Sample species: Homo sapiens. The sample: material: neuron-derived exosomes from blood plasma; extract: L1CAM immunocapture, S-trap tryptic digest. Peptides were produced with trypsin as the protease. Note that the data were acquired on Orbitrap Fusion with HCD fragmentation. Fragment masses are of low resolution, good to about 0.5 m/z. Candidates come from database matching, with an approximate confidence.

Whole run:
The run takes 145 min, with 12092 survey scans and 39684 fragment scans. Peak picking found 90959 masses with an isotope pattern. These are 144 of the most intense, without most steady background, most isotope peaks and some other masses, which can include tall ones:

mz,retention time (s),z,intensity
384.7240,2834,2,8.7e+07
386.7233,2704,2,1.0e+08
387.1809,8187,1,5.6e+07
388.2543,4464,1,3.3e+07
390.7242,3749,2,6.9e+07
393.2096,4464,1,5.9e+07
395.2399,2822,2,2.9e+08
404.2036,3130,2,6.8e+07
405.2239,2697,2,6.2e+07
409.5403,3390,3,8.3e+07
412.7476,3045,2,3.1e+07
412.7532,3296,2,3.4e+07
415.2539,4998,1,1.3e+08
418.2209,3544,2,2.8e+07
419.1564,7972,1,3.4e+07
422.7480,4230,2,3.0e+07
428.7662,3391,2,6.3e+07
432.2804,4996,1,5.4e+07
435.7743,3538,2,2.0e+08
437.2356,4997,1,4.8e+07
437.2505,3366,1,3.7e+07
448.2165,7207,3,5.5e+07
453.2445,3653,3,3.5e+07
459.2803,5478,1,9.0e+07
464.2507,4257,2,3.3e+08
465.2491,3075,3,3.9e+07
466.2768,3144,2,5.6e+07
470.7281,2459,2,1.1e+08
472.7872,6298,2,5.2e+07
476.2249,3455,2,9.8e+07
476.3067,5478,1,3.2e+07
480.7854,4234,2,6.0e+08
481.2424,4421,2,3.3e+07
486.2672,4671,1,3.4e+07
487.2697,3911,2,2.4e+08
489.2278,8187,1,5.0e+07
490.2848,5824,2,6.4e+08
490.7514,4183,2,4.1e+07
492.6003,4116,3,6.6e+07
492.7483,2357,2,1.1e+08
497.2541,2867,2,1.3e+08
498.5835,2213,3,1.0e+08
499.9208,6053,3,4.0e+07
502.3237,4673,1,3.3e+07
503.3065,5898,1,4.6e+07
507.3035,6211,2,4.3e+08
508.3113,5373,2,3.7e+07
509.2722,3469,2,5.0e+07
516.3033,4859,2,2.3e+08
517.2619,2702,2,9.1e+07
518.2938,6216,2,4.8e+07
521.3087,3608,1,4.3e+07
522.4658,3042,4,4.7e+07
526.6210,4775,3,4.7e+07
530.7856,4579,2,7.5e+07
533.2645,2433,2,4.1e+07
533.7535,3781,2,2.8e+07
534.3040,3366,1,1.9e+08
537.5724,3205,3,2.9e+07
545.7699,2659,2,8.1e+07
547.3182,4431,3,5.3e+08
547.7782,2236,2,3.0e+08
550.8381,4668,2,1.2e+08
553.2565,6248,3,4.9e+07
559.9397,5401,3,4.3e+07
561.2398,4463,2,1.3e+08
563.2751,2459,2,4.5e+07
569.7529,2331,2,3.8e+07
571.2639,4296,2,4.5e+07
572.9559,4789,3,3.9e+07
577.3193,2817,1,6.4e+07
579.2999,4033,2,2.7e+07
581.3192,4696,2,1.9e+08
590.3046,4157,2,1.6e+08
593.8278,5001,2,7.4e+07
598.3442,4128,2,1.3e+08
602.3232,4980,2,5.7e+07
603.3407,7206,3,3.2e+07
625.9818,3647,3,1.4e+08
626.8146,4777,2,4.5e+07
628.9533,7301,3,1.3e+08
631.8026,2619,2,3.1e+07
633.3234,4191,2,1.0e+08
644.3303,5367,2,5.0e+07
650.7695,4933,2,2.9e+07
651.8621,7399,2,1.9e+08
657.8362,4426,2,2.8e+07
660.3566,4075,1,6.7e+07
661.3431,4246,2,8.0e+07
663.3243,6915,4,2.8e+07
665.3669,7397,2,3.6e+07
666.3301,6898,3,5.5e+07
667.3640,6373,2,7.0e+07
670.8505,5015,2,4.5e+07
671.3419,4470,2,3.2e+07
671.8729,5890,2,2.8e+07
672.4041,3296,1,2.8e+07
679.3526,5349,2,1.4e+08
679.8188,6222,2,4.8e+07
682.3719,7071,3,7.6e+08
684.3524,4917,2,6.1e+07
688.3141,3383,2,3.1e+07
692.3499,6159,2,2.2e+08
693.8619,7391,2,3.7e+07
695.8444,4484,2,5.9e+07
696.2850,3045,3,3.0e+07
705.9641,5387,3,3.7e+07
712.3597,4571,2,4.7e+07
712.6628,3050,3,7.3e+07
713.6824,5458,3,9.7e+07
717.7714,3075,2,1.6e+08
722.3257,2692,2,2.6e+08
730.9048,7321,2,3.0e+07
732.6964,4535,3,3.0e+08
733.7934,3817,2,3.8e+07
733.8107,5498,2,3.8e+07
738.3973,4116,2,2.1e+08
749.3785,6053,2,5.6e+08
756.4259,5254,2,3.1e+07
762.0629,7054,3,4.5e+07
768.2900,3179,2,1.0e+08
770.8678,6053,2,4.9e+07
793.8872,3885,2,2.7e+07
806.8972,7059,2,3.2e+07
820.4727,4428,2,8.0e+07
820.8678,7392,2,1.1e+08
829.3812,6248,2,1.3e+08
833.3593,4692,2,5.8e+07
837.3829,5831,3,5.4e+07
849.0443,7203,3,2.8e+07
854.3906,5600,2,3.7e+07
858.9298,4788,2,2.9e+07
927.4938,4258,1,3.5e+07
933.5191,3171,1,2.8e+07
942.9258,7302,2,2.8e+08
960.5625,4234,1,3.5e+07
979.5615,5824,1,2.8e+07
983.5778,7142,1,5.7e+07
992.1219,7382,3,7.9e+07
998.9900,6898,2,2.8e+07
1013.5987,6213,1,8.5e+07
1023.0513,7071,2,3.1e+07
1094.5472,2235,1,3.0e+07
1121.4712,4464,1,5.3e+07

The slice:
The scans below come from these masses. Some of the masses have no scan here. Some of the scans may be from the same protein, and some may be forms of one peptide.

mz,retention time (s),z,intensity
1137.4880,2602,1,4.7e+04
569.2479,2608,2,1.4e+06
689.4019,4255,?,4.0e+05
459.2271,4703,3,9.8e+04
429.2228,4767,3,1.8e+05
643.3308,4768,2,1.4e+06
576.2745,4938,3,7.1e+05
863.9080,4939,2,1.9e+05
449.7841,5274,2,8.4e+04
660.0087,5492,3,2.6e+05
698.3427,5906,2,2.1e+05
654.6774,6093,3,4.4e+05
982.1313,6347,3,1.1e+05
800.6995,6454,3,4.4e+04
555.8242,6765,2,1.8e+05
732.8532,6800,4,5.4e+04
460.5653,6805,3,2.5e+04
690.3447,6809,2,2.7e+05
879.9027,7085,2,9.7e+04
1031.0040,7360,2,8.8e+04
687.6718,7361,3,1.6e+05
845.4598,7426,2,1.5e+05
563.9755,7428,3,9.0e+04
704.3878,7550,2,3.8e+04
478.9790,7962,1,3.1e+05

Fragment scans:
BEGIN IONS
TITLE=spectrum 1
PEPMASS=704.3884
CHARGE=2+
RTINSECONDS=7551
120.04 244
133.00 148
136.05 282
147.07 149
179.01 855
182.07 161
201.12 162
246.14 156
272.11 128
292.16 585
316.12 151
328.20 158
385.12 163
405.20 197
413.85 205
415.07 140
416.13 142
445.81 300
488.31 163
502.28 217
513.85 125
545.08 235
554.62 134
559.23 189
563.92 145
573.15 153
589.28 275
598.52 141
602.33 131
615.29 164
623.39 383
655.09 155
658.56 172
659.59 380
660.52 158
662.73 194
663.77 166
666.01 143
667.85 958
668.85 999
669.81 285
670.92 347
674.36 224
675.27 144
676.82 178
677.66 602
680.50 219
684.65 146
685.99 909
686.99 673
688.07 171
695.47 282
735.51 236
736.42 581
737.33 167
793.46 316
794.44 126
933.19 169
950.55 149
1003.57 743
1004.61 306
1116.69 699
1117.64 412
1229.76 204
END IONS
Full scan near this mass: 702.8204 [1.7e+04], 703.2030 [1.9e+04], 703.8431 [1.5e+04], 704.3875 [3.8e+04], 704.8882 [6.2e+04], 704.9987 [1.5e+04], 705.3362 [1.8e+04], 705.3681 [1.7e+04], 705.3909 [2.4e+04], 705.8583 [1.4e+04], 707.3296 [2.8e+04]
Fragment matches:
179.01	y1 +C[+57.0215]
292.16	y2 +I
405.20	y3 +L
615.29	y5 +PL
623.39	b6
736.42	b7 +I
793.46	b8 +G
445.81	b9++ +P
1003.57	b10 +L
502.28	b10++
1116.69	b11 +L
1229.76	b12 +I
201.12	a2
695.47	p-H2O++
737.33	b7 isotope
794.44	b8 isotope
1004.61	b10 isotope
1117.64	b11 isotope
Assignment: DIHSGLIGPLLIC[+57.0215]
ID confidence: secure, 99%

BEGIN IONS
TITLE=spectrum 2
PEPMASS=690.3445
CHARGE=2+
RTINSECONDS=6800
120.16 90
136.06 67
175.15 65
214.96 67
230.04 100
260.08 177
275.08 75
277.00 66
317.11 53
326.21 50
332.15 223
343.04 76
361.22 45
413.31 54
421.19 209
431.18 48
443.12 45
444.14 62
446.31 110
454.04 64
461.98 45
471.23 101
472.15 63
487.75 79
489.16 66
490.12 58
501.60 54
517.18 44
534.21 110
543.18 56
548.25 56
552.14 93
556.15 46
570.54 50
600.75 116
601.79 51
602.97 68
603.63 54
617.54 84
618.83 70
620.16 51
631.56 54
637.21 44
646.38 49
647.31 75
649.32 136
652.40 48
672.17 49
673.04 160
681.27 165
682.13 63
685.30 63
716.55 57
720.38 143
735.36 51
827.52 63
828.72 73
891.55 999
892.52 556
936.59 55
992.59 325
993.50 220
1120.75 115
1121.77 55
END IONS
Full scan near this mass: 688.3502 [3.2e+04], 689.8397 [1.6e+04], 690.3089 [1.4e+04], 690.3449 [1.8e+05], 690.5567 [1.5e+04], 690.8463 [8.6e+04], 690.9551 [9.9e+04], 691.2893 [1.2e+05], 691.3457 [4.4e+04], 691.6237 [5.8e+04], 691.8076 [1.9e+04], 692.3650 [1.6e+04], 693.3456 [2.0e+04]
Fragment matches:
175.15	y1 +R
421.19	y3 +MD
534.21	y4 +I
647.31	y5 +L
891.55	y7 +PF
446.31	y7++
992.59	y8 +T
1120.75	y9 +Q
260.08	b3 +AGM
489.16	b5 +QT
517.18	y4-NH3
617.54	y10-H2O++
471.23	b5-H2O
681.27	p-H2O++
120.16	F immonium
892.52	y7 isotope
993.50	y8 isotope
1121.77	y9 isotope
Assignment: AGMQTPFLIMDR
ID confidence: secure, 99%

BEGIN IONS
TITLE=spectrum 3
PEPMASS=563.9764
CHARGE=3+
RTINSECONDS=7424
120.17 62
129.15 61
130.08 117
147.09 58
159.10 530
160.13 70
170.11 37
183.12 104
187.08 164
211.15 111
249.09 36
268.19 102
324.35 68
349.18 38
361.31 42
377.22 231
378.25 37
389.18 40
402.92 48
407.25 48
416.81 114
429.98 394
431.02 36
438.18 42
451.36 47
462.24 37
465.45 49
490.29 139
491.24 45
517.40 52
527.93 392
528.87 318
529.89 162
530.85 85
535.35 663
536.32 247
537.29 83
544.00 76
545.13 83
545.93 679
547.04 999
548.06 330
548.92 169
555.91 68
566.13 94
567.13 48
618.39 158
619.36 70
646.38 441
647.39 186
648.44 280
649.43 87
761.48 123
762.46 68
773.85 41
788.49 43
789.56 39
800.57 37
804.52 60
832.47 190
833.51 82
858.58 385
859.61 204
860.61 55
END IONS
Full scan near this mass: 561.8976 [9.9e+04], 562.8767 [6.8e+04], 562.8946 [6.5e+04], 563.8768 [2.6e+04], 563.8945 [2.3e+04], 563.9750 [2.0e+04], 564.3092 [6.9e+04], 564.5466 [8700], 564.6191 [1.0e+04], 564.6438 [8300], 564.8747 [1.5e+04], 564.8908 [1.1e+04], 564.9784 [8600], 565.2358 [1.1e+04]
Fragment matches:
147.09	y1 +K
535.35	y5
268.19	y5++
648.44	y6 +L
761.48	y7 +L
858.58	y8 +P
429.98	y8++
249.09	b2 +[-17.0265]-QH
377.22	b3 +Q
490.29	b4 +L
646.38	b6 +GV
832.47	b7 +W
416.81	b7++
465.45	b8++ +P
129.15	y1-H2O
130.08	y1-NH3
517.40	y5-H2O
349.18	a3
120.17	F immonium
159.10	W immonium
378.25	b3 isotope
491.24	b4 isotope
536.32	y5 isotope
647.39	b6 isotope
649.43	y6 isotope
762.46	y7 isotope
833.51	b7 isotope
859.61	y8 isotope
Assignment: [-17.0265]-QHQLGVWPLLPGSFK
ID confidence: secure, 99%

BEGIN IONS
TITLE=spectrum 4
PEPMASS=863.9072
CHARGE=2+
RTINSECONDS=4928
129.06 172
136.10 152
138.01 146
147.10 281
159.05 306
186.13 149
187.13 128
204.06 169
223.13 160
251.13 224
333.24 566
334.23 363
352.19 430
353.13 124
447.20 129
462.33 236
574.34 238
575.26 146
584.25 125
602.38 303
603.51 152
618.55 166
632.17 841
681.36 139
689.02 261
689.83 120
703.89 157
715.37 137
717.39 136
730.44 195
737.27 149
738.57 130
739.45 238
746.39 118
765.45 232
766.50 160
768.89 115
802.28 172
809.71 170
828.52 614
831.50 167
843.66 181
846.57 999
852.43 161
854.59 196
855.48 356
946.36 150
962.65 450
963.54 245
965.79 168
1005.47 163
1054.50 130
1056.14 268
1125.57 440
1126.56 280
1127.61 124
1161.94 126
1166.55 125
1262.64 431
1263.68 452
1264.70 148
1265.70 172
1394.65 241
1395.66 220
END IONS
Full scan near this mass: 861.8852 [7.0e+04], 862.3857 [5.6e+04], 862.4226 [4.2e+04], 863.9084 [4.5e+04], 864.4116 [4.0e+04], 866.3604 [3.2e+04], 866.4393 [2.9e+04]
Fragment matches:
147.10	y1 +K
333.24	y2 +W
462.33	y3 +E
746.39	y6 +QGV
962.65	y8 +SE
1125.57	y9 +Y
1262.64	y10 +H
632.17	y10++
251.13	b2 +SY
352.19	b3 +T
602.38	b5 +IH
765.45	b6 +Y
852.43	b7 +S
1166.55	b10 +EQG
1265.70	b11 +V
1394.65	b12 +E
129.06	y1-H2O
447.20	b4-H2O
584.25	b5-H2O
223.13	a2
574.34	a5
136.10	Y immonium
159.05	W immonium
353.13	b3 isotope
603.51	b5 isotope
963.54	y8 isotope
1126.56	y9 isotope
1395.66	b12 isotope
Assignment: SYTIHYSEQGVEWK
ID confidence: secure, 99%

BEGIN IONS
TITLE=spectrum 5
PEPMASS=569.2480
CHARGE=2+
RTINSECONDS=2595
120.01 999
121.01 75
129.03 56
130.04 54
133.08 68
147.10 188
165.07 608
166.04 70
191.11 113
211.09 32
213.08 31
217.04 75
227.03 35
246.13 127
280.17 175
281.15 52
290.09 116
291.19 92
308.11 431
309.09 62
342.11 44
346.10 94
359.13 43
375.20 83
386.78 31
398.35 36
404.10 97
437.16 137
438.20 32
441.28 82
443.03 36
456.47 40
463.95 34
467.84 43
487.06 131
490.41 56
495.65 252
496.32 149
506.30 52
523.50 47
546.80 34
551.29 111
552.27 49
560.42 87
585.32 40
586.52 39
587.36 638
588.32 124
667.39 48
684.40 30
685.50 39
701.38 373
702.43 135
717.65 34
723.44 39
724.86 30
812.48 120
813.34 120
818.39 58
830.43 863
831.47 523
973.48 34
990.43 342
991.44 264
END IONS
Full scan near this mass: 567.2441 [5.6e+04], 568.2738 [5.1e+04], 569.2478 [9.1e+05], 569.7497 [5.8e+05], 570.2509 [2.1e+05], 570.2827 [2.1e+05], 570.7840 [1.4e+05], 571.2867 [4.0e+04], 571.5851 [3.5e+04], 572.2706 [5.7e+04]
Fragment matches:
147.10	y1 +K
246.13	y2 +V
375.20	y3 +E
490.41	y4 +D
587.36	y5 +P
701.38	y6 +N
830.43	y7 +E
990.43	y8 +C[+57.0215]
495.65	y8++
308.11	b2 +FC[+57.0215]
437.16	b3 +E
551.29	b4 +N
991.44	b8
129.03	y1-H2O
684.40	y6-NH3
812.48	y7-H2O
290.09	b2-H2O
280.17	a2
560.42	p-H2O++
438.20	b3 isotope
552.27	b4 isotope
588.32	y5 isotope
702.43	y6 isotope
831.47	y7 isotope
Assignment: FC[+57.0215]ENPDEVK
ID confidence: secure, 99%

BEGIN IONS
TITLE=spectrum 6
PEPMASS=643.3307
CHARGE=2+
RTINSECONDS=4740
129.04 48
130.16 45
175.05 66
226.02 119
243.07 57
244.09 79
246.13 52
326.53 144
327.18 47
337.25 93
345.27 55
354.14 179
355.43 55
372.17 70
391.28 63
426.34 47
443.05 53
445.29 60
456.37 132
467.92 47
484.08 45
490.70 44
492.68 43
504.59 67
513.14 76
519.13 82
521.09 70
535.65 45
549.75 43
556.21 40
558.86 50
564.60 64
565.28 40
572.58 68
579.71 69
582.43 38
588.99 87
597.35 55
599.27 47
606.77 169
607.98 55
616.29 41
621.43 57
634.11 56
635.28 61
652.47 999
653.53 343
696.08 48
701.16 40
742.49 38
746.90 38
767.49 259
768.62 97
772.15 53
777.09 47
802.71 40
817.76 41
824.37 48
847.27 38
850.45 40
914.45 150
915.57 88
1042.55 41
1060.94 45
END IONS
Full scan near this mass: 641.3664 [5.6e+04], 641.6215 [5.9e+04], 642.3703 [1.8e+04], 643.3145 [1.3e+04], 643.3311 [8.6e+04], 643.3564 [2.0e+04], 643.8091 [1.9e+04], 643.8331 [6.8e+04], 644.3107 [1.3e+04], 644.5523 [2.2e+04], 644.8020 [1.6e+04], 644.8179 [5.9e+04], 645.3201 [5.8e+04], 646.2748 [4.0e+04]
Fragment matches:
175.05	y1 +R
246.13	y2 +A
345.27	y3 +V
652.47	y6 +PPI
326.53	y6++
767.49	y7 +D
914.45	y8 +F
1042.55	y9 +Q
244.09	b2 +EN
372.17	b3 +Q
519.13	b4 +F
634.11	b5 +D
226.02	b2-H2O
354.14	b3-H2O
616.29	b5-H2O
653.53	y6 isotope
768.62	y7 isotope
915.57	y8 isotope
Assignment: ENQFDPPIVAR
ID confidence: secure, 99%

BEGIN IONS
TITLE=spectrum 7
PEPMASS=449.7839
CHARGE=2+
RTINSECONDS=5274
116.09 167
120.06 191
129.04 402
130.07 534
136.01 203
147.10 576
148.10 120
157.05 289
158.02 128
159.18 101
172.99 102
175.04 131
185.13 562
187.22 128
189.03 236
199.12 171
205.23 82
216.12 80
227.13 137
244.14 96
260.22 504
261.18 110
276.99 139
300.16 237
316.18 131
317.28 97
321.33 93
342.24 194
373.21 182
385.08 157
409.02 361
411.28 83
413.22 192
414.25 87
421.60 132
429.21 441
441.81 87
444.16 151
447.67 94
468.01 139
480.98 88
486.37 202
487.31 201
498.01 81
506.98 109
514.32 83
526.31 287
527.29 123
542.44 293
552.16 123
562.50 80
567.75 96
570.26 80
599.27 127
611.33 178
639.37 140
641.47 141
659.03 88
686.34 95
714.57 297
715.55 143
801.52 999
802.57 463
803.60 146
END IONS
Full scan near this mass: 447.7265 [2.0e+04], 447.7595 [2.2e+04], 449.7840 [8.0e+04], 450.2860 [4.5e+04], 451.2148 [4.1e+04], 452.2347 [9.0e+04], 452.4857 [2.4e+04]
Fragment matches:
147.10	y1 +K
260.22	y2 +L
373.21	y3 +L
486.37	y4 +L
714.57	y6 +DL
801.52	y7 +S
185.13	b2 +PS
300.16	b3 +D
413.22	b4 +L
526.31	b5 +L
639.37	b6 +L
129.04	y1-H2O
130.07	y1-NH3
157.05	a2
527.29	b5 isotope
715.55	y6 isotope
802.57	y7 isotope
Assignment: PSDLLLLK
ID confidence: secure, 99%

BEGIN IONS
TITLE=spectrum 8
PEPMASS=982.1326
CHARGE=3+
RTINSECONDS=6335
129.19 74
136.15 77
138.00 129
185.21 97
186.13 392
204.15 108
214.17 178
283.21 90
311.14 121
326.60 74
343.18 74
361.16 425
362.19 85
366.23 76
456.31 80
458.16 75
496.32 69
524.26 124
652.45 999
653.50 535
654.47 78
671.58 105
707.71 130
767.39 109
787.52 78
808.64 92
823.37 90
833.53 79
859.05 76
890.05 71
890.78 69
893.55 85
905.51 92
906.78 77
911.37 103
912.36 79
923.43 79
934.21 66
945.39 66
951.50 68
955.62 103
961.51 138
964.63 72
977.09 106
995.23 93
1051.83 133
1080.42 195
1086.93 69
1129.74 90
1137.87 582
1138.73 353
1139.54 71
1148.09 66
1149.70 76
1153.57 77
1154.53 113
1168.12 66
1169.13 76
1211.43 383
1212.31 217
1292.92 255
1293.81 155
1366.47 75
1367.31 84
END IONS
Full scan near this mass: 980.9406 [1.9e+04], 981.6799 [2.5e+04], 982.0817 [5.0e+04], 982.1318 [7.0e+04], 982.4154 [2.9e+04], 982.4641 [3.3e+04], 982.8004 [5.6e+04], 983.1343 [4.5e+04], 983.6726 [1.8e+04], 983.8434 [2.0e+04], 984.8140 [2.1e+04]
Fragment matches:
652.45	y6
951.50	y17++
995.23	y18++ +S
1051.83	y19++ +N
1137.87	y21++ +NG
1211.43	y22++ +F
1292.92	y23++ +Y
911.37	y24+++ +M[+15.9949]
214.17	b2 +NV
361.16	b3 +M[+15.9949]
524.26	b4 +Y
343.18	b3-H2O
186.13	a2
496.32	a4
767.39	y7 or b6-H2O
1080.42	y20++ or b19-H2O++
136.15	Y immonium
362.19	b3 isotope
653.50	y6 isotope
Assignment: NVM[+15.9949]YFNGNSDASTIKEN[+0.9840]QFDPPIVAR
ID confidence: uncertain, 45%
Not ruled out: NVM[+15.9949]YFN[+0.9840]GNSDASTIKENQFDPPIVAR, outside chance, 20%; NVM[+15.9949]YFNGNSDASTIKENQ[+0.9840]FDPPIVAR, outside chance, 20%; NVM[+15.9949]YFNGN[+0.9840]SDASTIKENQFDPPIVAR, outside chance, 10%

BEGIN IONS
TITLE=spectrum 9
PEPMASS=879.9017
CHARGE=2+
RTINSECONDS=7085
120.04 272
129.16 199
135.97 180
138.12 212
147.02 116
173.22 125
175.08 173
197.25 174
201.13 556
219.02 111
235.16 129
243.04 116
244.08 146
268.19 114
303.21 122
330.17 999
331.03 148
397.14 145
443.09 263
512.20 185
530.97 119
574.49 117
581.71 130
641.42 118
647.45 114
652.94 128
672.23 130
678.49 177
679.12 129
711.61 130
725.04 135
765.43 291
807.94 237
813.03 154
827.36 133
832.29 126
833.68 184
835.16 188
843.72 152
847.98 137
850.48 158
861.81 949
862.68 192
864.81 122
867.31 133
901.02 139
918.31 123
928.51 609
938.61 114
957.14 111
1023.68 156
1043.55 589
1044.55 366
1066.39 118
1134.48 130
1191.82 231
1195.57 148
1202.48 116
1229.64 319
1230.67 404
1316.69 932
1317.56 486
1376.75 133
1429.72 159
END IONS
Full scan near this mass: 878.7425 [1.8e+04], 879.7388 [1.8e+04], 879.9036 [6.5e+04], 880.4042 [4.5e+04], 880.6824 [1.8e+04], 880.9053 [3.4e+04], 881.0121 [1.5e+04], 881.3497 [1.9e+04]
Fragment matches:
175.08	y1 +R
303.21	y2 +Q
678.49	y5 +EFV
765.43	y6 +S
928.51	y7 +Y
1043.55	y8 +D
1229.64	y9 +W
1316.69	y10 +S
1429.72	y11 +I
201.13	b2 +AE
330.17	b3 +E
512.20	b5-H2O
173.22	a2
120.04	F immonium
135.97	Y immonium
1044.55	y8 isotope
1317.56	y10 isotope
Assignment: AEEISWDYSEFVQR
ID confidence: secure, 99%

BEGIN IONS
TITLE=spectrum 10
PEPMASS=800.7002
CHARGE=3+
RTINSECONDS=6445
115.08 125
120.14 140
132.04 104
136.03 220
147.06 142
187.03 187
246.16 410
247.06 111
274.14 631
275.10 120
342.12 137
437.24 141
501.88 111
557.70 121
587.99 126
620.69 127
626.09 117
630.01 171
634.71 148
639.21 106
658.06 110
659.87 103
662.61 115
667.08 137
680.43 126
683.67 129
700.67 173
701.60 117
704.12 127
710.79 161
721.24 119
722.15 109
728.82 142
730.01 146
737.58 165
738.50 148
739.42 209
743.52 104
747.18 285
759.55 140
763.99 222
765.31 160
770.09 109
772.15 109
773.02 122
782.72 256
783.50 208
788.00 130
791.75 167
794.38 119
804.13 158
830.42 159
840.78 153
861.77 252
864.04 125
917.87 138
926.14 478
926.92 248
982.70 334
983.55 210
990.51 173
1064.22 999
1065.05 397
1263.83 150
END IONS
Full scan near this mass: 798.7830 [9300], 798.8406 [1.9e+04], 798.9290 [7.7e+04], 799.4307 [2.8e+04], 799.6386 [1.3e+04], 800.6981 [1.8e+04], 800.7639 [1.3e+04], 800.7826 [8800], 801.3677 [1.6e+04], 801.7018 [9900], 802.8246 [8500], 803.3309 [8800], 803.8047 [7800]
Compared with scan 5, this peptide measures about 1262.60 Da heavier. Recurring here: that scan's y1, y7 and y8.
Fragment matches:
147.06	y1 +K
830.42	y7
990.51	y8 +C[+57.0215]
747.18	y12++
804.13	y13++ +N
861.77	y14++ +D
926.14	y15++ +E
982.70	y16++ +L
1064.22	y17++ +Y
274.14	b2 +SW
437.24	b3 +Y
794.38	b6 +LED
246.16	y2 or a2
120.14	F immonium
136.03	Y immonium
Assignment: SWYLEDNINKFC[+57.0215]ENPDEVK
ID confidence: secure, 99%

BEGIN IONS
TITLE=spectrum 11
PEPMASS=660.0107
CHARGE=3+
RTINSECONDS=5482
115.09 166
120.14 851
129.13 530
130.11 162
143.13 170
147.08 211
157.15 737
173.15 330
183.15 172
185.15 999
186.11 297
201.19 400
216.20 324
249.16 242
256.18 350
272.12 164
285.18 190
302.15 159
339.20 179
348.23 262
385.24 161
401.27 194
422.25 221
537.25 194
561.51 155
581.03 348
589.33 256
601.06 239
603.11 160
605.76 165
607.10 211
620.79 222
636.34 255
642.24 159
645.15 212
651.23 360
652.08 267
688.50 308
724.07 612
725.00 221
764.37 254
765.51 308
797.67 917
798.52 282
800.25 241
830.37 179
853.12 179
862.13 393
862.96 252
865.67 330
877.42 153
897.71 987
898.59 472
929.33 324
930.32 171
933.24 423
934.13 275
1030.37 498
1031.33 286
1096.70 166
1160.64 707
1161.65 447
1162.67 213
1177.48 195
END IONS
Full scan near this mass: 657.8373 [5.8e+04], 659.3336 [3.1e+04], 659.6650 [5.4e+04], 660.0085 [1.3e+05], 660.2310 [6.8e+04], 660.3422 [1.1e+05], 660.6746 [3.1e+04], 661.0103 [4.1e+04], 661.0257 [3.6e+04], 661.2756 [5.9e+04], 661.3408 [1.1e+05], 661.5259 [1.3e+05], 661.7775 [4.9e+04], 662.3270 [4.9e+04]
Fragment matches:
147.08	y1 +K
422.25	y3 +M[+15.9949]Q
537.25	y4 +D
636.34	y5 +V
764.37	y6 +Q
877.42	y7 +I
1160.64	y9 +PW
581.03	y9++
645.15	y10++ +K
688.50	y11++ +S
724.07	y12++ +A
797.67	y13++ +F
862.13	y14++ +E
897.71	y15++ +A
933.24	y16++ +A
185.15	b2 +LA
256.18	b3 +A
385.24	b4 +E
129.13	y1-H2O
157.15	a2
120.14	F immonium
1161.65	y9 isotope
Assignment: LAAEFASKPWIQVDM[+15.9949]QK
ID confidence: secure, 99%

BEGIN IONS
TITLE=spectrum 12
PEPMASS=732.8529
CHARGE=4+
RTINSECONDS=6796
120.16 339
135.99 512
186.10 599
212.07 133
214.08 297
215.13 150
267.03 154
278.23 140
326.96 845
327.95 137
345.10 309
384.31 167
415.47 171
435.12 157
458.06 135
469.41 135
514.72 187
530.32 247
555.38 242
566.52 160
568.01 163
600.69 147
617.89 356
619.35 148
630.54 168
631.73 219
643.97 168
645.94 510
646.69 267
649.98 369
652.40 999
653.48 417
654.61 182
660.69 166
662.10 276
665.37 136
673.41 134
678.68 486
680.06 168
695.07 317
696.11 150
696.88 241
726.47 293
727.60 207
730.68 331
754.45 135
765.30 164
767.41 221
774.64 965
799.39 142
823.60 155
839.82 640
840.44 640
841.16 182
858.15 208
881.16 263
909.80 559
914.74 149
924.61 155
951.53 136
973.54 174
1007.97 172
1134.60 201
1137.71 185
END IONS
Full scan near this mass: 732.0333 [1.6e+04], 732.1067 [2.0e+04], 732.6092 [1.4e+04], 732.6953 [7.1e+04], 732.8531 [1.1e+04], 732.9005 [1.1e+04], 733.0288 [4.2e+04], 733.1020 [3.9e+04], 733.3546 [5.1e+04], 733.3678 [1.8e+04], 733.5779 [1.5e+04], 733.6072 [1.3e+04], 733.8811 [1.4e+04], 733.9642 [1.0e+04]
Fragment matches:
555.38	y5
278.23	y5++
652.40	y6 +P
326.96	y6++
767.41	y7 +D
384.31	y7++
858.15	y15++
1137.71	y21++
214.08	b2 +NV
1007.97	b18++
186.10	a2
345.10	b3 or y3
120.16	F immonium
135.99	Y immonium
653.48	y6 isotope
Assignment: NVMYFN[+0.9840]GNSDASTIKENQFDPPIVAR
ID confidence: outside chance, 35%
Not ruled out: N[+0.9840]VMYFNGNSDASTIKENQFDPPIVAR, outside chance, 20%; NVMYFNGNSDASTIKEN[+0.9840]QFDPPIVAR, outside chance, 15%; NVMYFNGNSDASTIKENQ[+0.9840]FDPPIVAR, outside chance, 5%

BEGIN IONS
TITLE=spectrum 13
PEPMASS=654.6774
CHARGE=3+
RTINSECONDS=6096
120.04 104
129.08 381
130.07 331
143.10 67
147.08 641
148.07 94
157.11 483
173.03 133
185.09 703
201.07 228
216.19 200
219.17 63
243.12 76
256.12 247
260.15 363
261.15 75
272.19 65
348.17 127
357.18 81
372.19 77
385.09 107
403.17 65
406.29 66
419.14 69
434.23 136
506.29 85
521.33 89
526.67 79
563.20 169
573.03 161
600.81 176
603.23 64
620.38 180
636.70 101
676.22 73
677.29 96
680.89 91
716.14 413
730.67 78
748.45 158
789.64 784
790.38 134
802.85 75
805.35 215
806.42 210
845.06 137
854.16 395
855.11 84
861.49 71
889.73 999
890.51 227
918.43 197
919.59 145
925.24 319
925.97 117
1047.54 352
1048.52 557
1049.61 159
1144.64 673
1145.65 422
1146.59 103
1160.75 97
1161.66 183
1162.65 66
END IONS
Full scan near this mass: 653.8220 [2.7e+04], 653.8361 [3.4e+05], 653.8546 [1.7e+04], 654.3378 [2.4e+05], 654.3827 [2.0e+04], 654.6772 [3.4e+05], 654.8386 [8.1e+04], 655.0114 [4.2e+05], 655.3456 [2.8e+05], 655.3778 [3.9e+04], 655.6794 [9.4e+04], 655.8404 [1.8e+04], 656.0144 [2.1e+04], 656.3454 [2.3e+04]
Relative to scan 11, this peptide measures about 16.00 Da lighter. Recurring here: scan 11's b2, b3, b4 and y1. Moved by the same mass: scan 11's y3 to 406.29, y4 to 521.33, y5 to 620.38, y6 to 748.45, y7 to 861.49.
Fragment matches:
147.08	y1 +K
406.29	y3 +MQ
521.33	y4 +D
620.38	y5 +V
748.45	y6 +Q
861.49	y7 +I
1047.54	y8 +W
1144.64	y9 +P
573.03	y9++
636.70	y10++ +K
716.14	y12++ +AS
789.64	y13++ +F
526.67	y13+++
854.16	y14++ +E
889.73	y15++ +A
925.24	y16++ +A
185.09	b2 +LA
256.12	b3 +A
385.09	b4 +E
129.08	y1-H2O
157.11	a2
357.18	a4
120.04	F immonium
1145.65	y9 isotope
Assignment: LAAEFASKPWIQVDMQK
ID confidence: secure, 99%

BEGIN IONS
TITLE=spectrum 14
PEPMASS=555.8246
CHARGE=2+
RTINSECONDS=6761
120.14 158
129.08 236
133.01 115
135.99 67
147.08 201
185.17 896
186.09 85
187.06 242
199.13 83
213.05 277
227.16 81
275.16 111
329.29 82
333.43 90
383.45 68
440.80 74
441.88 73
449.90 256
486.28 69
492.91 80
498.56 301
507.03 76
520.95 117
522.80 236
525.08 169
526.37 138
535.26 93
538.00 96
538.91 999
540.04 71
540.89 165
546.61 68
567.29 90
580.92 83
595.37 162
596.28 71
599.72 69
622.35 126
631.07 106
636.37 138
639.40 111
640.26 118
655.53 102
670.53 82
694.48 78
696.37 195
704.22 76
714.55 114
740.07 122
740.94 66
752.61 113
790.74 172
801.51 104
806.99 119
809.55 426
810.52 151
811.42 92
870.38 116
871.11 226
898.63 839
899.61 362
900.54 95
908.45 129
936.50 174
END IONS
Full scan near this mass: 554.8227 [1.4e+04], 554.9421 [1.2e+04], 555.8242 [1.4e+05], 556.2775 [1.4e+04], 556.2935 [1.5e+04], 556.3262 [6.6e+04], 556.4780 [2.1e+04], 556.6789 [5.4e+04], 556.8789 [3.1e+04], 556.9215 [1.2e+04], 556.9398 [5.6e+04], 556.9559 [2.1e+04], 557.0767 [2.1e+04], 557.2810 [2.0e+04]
Against scan 7, this peptide measures about 212.08 Da heavier. Shared peaks include scan 7's y1, y4, y6 and y7.
Fragment matches:
147.08	y1 +K
486.28	y4 +LLL
714.55	y6 +DL
801.51	y7 +S
898.63	y8 +P
449.90	y8++
498.56	y9++ +P
213.05	b2 +DP
129.08	y1-H2O
440.80	y8-H2O++
185.17	a2
899.61	y8 isotope
Assignment: DPPSDLLLLK
ID confidence: secure, 99%

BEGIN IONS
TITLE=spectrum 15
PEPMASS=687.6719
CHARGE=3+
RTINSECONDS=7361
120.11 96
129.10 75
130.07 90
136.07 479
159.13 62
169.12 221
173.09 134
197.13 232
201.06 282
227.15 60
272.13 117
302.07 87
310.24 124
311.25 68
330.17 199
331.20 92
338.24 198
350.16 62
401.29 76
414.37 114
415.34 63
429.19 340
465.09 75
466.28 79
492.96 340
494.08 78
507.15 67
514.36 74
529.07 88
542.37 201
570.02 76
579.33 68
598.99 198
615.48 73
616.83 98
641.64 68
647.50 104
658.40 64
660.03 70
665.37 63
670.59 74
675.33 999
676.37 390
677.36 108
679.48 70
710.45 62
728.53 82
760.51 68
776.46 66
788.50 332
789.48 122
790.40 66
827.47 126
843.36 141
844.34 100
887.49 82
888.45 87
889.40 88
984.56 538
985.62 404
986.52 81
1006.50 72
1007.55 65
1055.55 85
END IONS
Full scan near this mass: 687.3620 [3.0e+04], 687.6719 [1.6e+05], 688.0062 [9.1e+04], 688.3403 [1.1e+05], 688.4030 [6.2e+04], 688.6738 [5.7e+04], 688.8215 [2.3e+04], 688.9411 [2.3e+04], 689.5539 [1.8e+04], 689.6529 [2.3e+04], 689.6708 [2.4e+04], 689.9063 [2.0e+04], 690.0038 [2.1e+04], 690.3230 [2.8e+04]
Fragment matches:
197.13	y3++ +MDK
507.15	y4 +N
675.33	y6 +PA
338.24	y6++
788.50	y7 +I
887.49	y8 +V
984.56	y9 +P
492.96	y9++
1055.55	y10 +A
760.51	y13++ +WDY
201.06	b2 +AE
330.17	b3 +E
429.19	b4 +V
542.37	b5 +I
728.53	b6 +W
843.36	b7 +D
1006.50	b8 +Y
129.10	y1-H2O
130.07	y1-NH3
710.45	b6-H2O
173.09	a2
302.07	a3
514.36	a5
136.07	Y immonium
159.13	W immonium
676.37	y6 isotope
789.48	y7 isotope
985.62	y9 isotope
Assignment: AEEVIWDYAPVIPANMDK
ID confidence: secure, 99%

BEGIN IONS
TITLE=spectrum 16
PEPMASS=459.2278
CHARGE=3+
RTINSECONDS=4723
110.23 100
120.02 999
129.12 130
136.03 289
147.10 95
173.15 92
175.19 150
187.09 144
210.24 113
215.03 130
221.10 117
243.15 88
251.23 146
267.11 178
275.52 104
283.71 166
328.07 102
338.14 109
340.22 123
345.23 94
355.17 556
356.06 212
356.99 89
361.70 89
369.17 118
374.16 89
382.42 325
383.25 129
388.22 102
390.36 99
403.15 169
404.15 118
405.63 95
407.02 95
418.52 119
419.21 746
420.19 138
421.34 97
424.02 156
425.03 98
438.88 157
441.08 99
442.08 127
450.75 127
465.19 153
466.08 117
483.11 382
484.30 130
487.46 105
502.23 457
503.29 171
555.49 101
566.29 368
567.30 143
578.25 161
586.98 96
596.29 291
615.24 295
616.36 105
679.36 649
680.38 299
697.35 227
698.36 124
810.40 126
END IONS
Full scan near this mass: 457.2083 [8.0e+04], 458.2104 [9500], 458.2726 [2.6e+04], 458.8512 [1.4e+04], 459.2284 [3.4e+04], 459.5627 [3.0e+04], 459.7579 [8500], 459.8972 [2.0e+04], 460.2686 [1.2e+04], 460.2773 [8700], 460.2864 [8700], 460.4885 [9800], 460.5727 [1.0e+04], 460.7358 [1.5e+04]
Fragment matches:
175.19	y1 +R
419.21	y3 +PM[+15.9949]
210.24	y3++
566.29	y4 +F
679.36	y5 +L
555.49	y9++
267.11	b2 +HE
483.11	b4 +DT
596.29	b5 +L
697.35	b6 +T
810.40	b7 +L
405.63	b7++
465.19	b4-H2O
578.25	b5-H2O
340.22	y5++ or b6-H2O++
120.02	F immonium
420.19	y3 isotope
484.30	b4 isotope
567.30	y4 isotope
680.38	y5 isotope
698.36	b6 isotope
Assignment: HEDTLTLFPM[+15.9949]R
ID confidence: secure, 99%

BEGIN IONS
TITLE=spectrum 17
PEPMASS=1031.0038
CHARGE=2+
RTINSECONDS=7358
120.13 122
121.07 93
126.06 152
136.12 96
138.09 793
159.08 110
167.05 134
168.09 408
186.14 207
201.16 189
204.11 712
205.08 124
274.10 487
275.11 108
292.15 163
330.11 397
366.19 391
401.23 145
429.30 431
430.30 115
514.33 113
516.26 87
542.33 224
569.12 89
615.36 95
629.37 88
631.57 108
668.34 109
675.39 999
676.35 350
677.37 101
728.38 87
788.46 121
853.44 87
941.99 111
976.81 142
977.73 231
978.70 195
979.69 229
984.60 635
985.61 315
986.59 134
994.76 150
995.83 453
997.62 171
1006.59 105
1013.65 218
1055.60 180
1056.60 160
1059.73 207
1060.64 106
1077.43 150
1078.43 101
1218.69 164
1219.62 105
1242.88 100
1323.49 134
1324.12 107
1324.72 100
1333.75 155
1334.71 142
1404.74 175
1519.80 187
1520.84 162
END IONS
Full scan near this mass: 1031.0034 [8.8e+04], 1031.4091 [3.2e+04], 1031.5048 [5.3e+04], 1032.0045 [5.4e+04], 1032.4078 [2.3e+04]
The same neutral mass as scan 15, in a different charge state and at about the same time. The peaks in common include scan 15's b4, b5, b6, b8, y6, y7, y9 and y10.
Fragment matches:
675.39	y6
788.46	y7 +I
984.60	y9 +PV
1055.60	y10 +A
1218.69	y11 +Y
1333.75	y12 +D
1519.80	y13 +W
995.83	y17++
201.16	b2 +AE
330.11	b3 +E
429.30	b4 +V
542.33	b5 +I
728.38	b6 +W
1006.59	b8 +DY
1077.43	b9 +A
401.23	a4
514.33	a5
136.12	Y immonium
159.08	W immonium
430.30	b4 isotope
676.35	y6 isotope
985.61	y9 isotope
1078.43	b9 isotope
1219.62	y11 isotope
1334.71	y12 isotope
1520.84	y13 isotope
Assignment: AEEVIWDYAPVIPANMDK
ID confidence: secure, 99%

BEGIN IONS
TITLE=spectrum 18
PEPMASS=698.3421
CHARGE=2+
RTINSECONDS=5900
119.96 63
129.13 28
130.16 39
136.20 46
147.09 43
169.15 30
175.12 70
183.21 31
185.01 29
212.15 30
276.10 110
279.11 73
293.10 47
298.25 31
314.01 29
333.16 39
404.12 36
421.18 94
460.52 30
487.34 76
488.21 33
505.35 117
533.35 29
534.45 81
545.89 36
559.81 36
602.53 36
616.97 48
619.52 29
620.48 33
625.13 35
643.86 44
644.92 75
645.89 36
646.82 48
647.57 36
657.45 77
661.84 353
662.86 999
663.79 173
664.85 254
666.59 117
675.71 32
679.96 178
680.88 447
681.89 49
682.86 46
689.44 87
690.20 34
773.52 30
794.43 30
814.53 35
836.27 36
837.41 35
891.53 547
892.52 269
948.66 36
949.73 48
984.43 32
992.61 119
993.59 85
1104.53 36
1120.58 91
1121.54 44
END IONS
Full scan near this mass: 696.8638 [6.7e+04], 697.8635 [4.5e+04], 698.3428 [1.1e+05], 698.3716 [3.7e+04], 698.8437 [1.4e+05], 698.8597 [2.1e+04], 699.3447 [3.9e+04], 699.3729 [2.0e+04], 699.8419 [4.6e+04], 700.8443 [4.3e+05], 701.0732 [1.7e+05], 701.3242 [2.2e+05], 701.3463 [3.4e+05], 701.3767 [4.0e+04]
Against scan 2, the neutral mass is about 16.00 Da heavier. Recurring here: scan 2's y1, y3, y4, y7, y8 and y9. Moved by the same mass: scan 2's b3 to 276.10, b5 to 505.35.
Fragment matches:
175.12	y1 +R
421.18	y3 +MD
534.45	y4 +I
794.43	y6 +FL
891.53	y7 +P
992.61	y8 +T
1120.58	y9 +Q
662.86	y11++ +GM[+15.9949]
129.13	b2 +AG
276.10	b3 +M[+15.9949]
505.35	b5 +QT
487.34	b5-H2O
689.44	p-H2O++
892.52	y7 isotope
993.59	y8 isotope
1121.54	y9 isotope
Assignment: AGM[+15.9949]QTPFLIMDR
ID confidence: secure, 99%

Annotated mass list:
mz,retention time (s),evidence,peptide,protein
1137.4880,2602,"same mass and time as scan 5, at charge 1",FC[+57.0215]ENPDEVK,F5
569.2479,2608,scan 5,FC[+57.0215]ENPDEVK,F5
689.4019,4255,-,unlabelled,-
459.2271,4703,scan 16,HEDTLTLFPM[+15.9949]R,F5
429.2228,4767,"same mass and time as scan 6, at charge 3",ENQFDPPIVAR,F5
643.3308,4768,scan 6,ENQFDPPIVAR,F5
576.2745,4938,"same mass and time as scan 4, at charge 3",SYTIHYSEQGVEWK,F5
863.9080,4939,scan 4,SYTIHYSEQGVEWK,F5
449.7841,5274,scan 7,PSDLLLLK,F5
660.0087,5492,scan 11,LAAEFASKPWIQVDM[+15.9949]QK,F5
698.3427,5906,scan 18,AGM[+15.9949]QTPFLIMDR,F5
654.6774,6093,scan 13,LAAEFASKPWIQVDMQK,F5
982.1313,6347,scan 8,NVM[+15.9949]YFNGNSDASTIKEN[+0.9840]QFDPPIVAR (site uncertain),F5
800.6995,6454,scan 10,SWYLEDNINKFC[+57.0215]ENPDEVK,F5
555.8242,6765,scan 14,DPPSDLLLLK,F5
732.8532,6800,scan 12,NVMYFN[+0.9840]GNSDASTIKENQFDPPIVAR (only a guess),"F5, if the peptide is right"
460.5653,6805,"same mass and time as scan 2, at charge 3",AGMQTPFLIMDR,F5
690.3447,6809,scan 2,AGMQTPFLIMDR,F5
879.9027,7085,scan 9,AEEISWDYSEFVQR,F5
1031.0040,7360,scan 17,AEEVIWDYAPVIPANMDK,F5
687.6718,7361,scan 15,AEEVIWDYAPVIPANMDK,F5
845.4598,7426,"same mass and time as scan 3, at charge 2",[-17.0265]-QHQLGVWPLLPGSFK,F5
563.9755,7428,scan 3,[-17.0265]-QHQLGVWPLLPGSFK,F5
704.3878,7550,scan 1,DIHSGLIGPLLIC[+57.0215],F5
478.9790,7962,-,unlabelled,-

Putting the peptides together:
- Scans 1, 2, 3, 4, 5, 6, 7, 8, 9, 10, 11, 13, 14, 15, 16, 17 and 18: 14 peptides of Coagulation factor V (F5, P12259). These scans cover residues 356-373, 556-574, 637-647, 926-935, 1586-1599, 1739-1751, 1856-1870, 1894-1905, 1953-1969, 2014-2039 and 2152-2165 of its 2224 residues. Scan 12 may belong here too.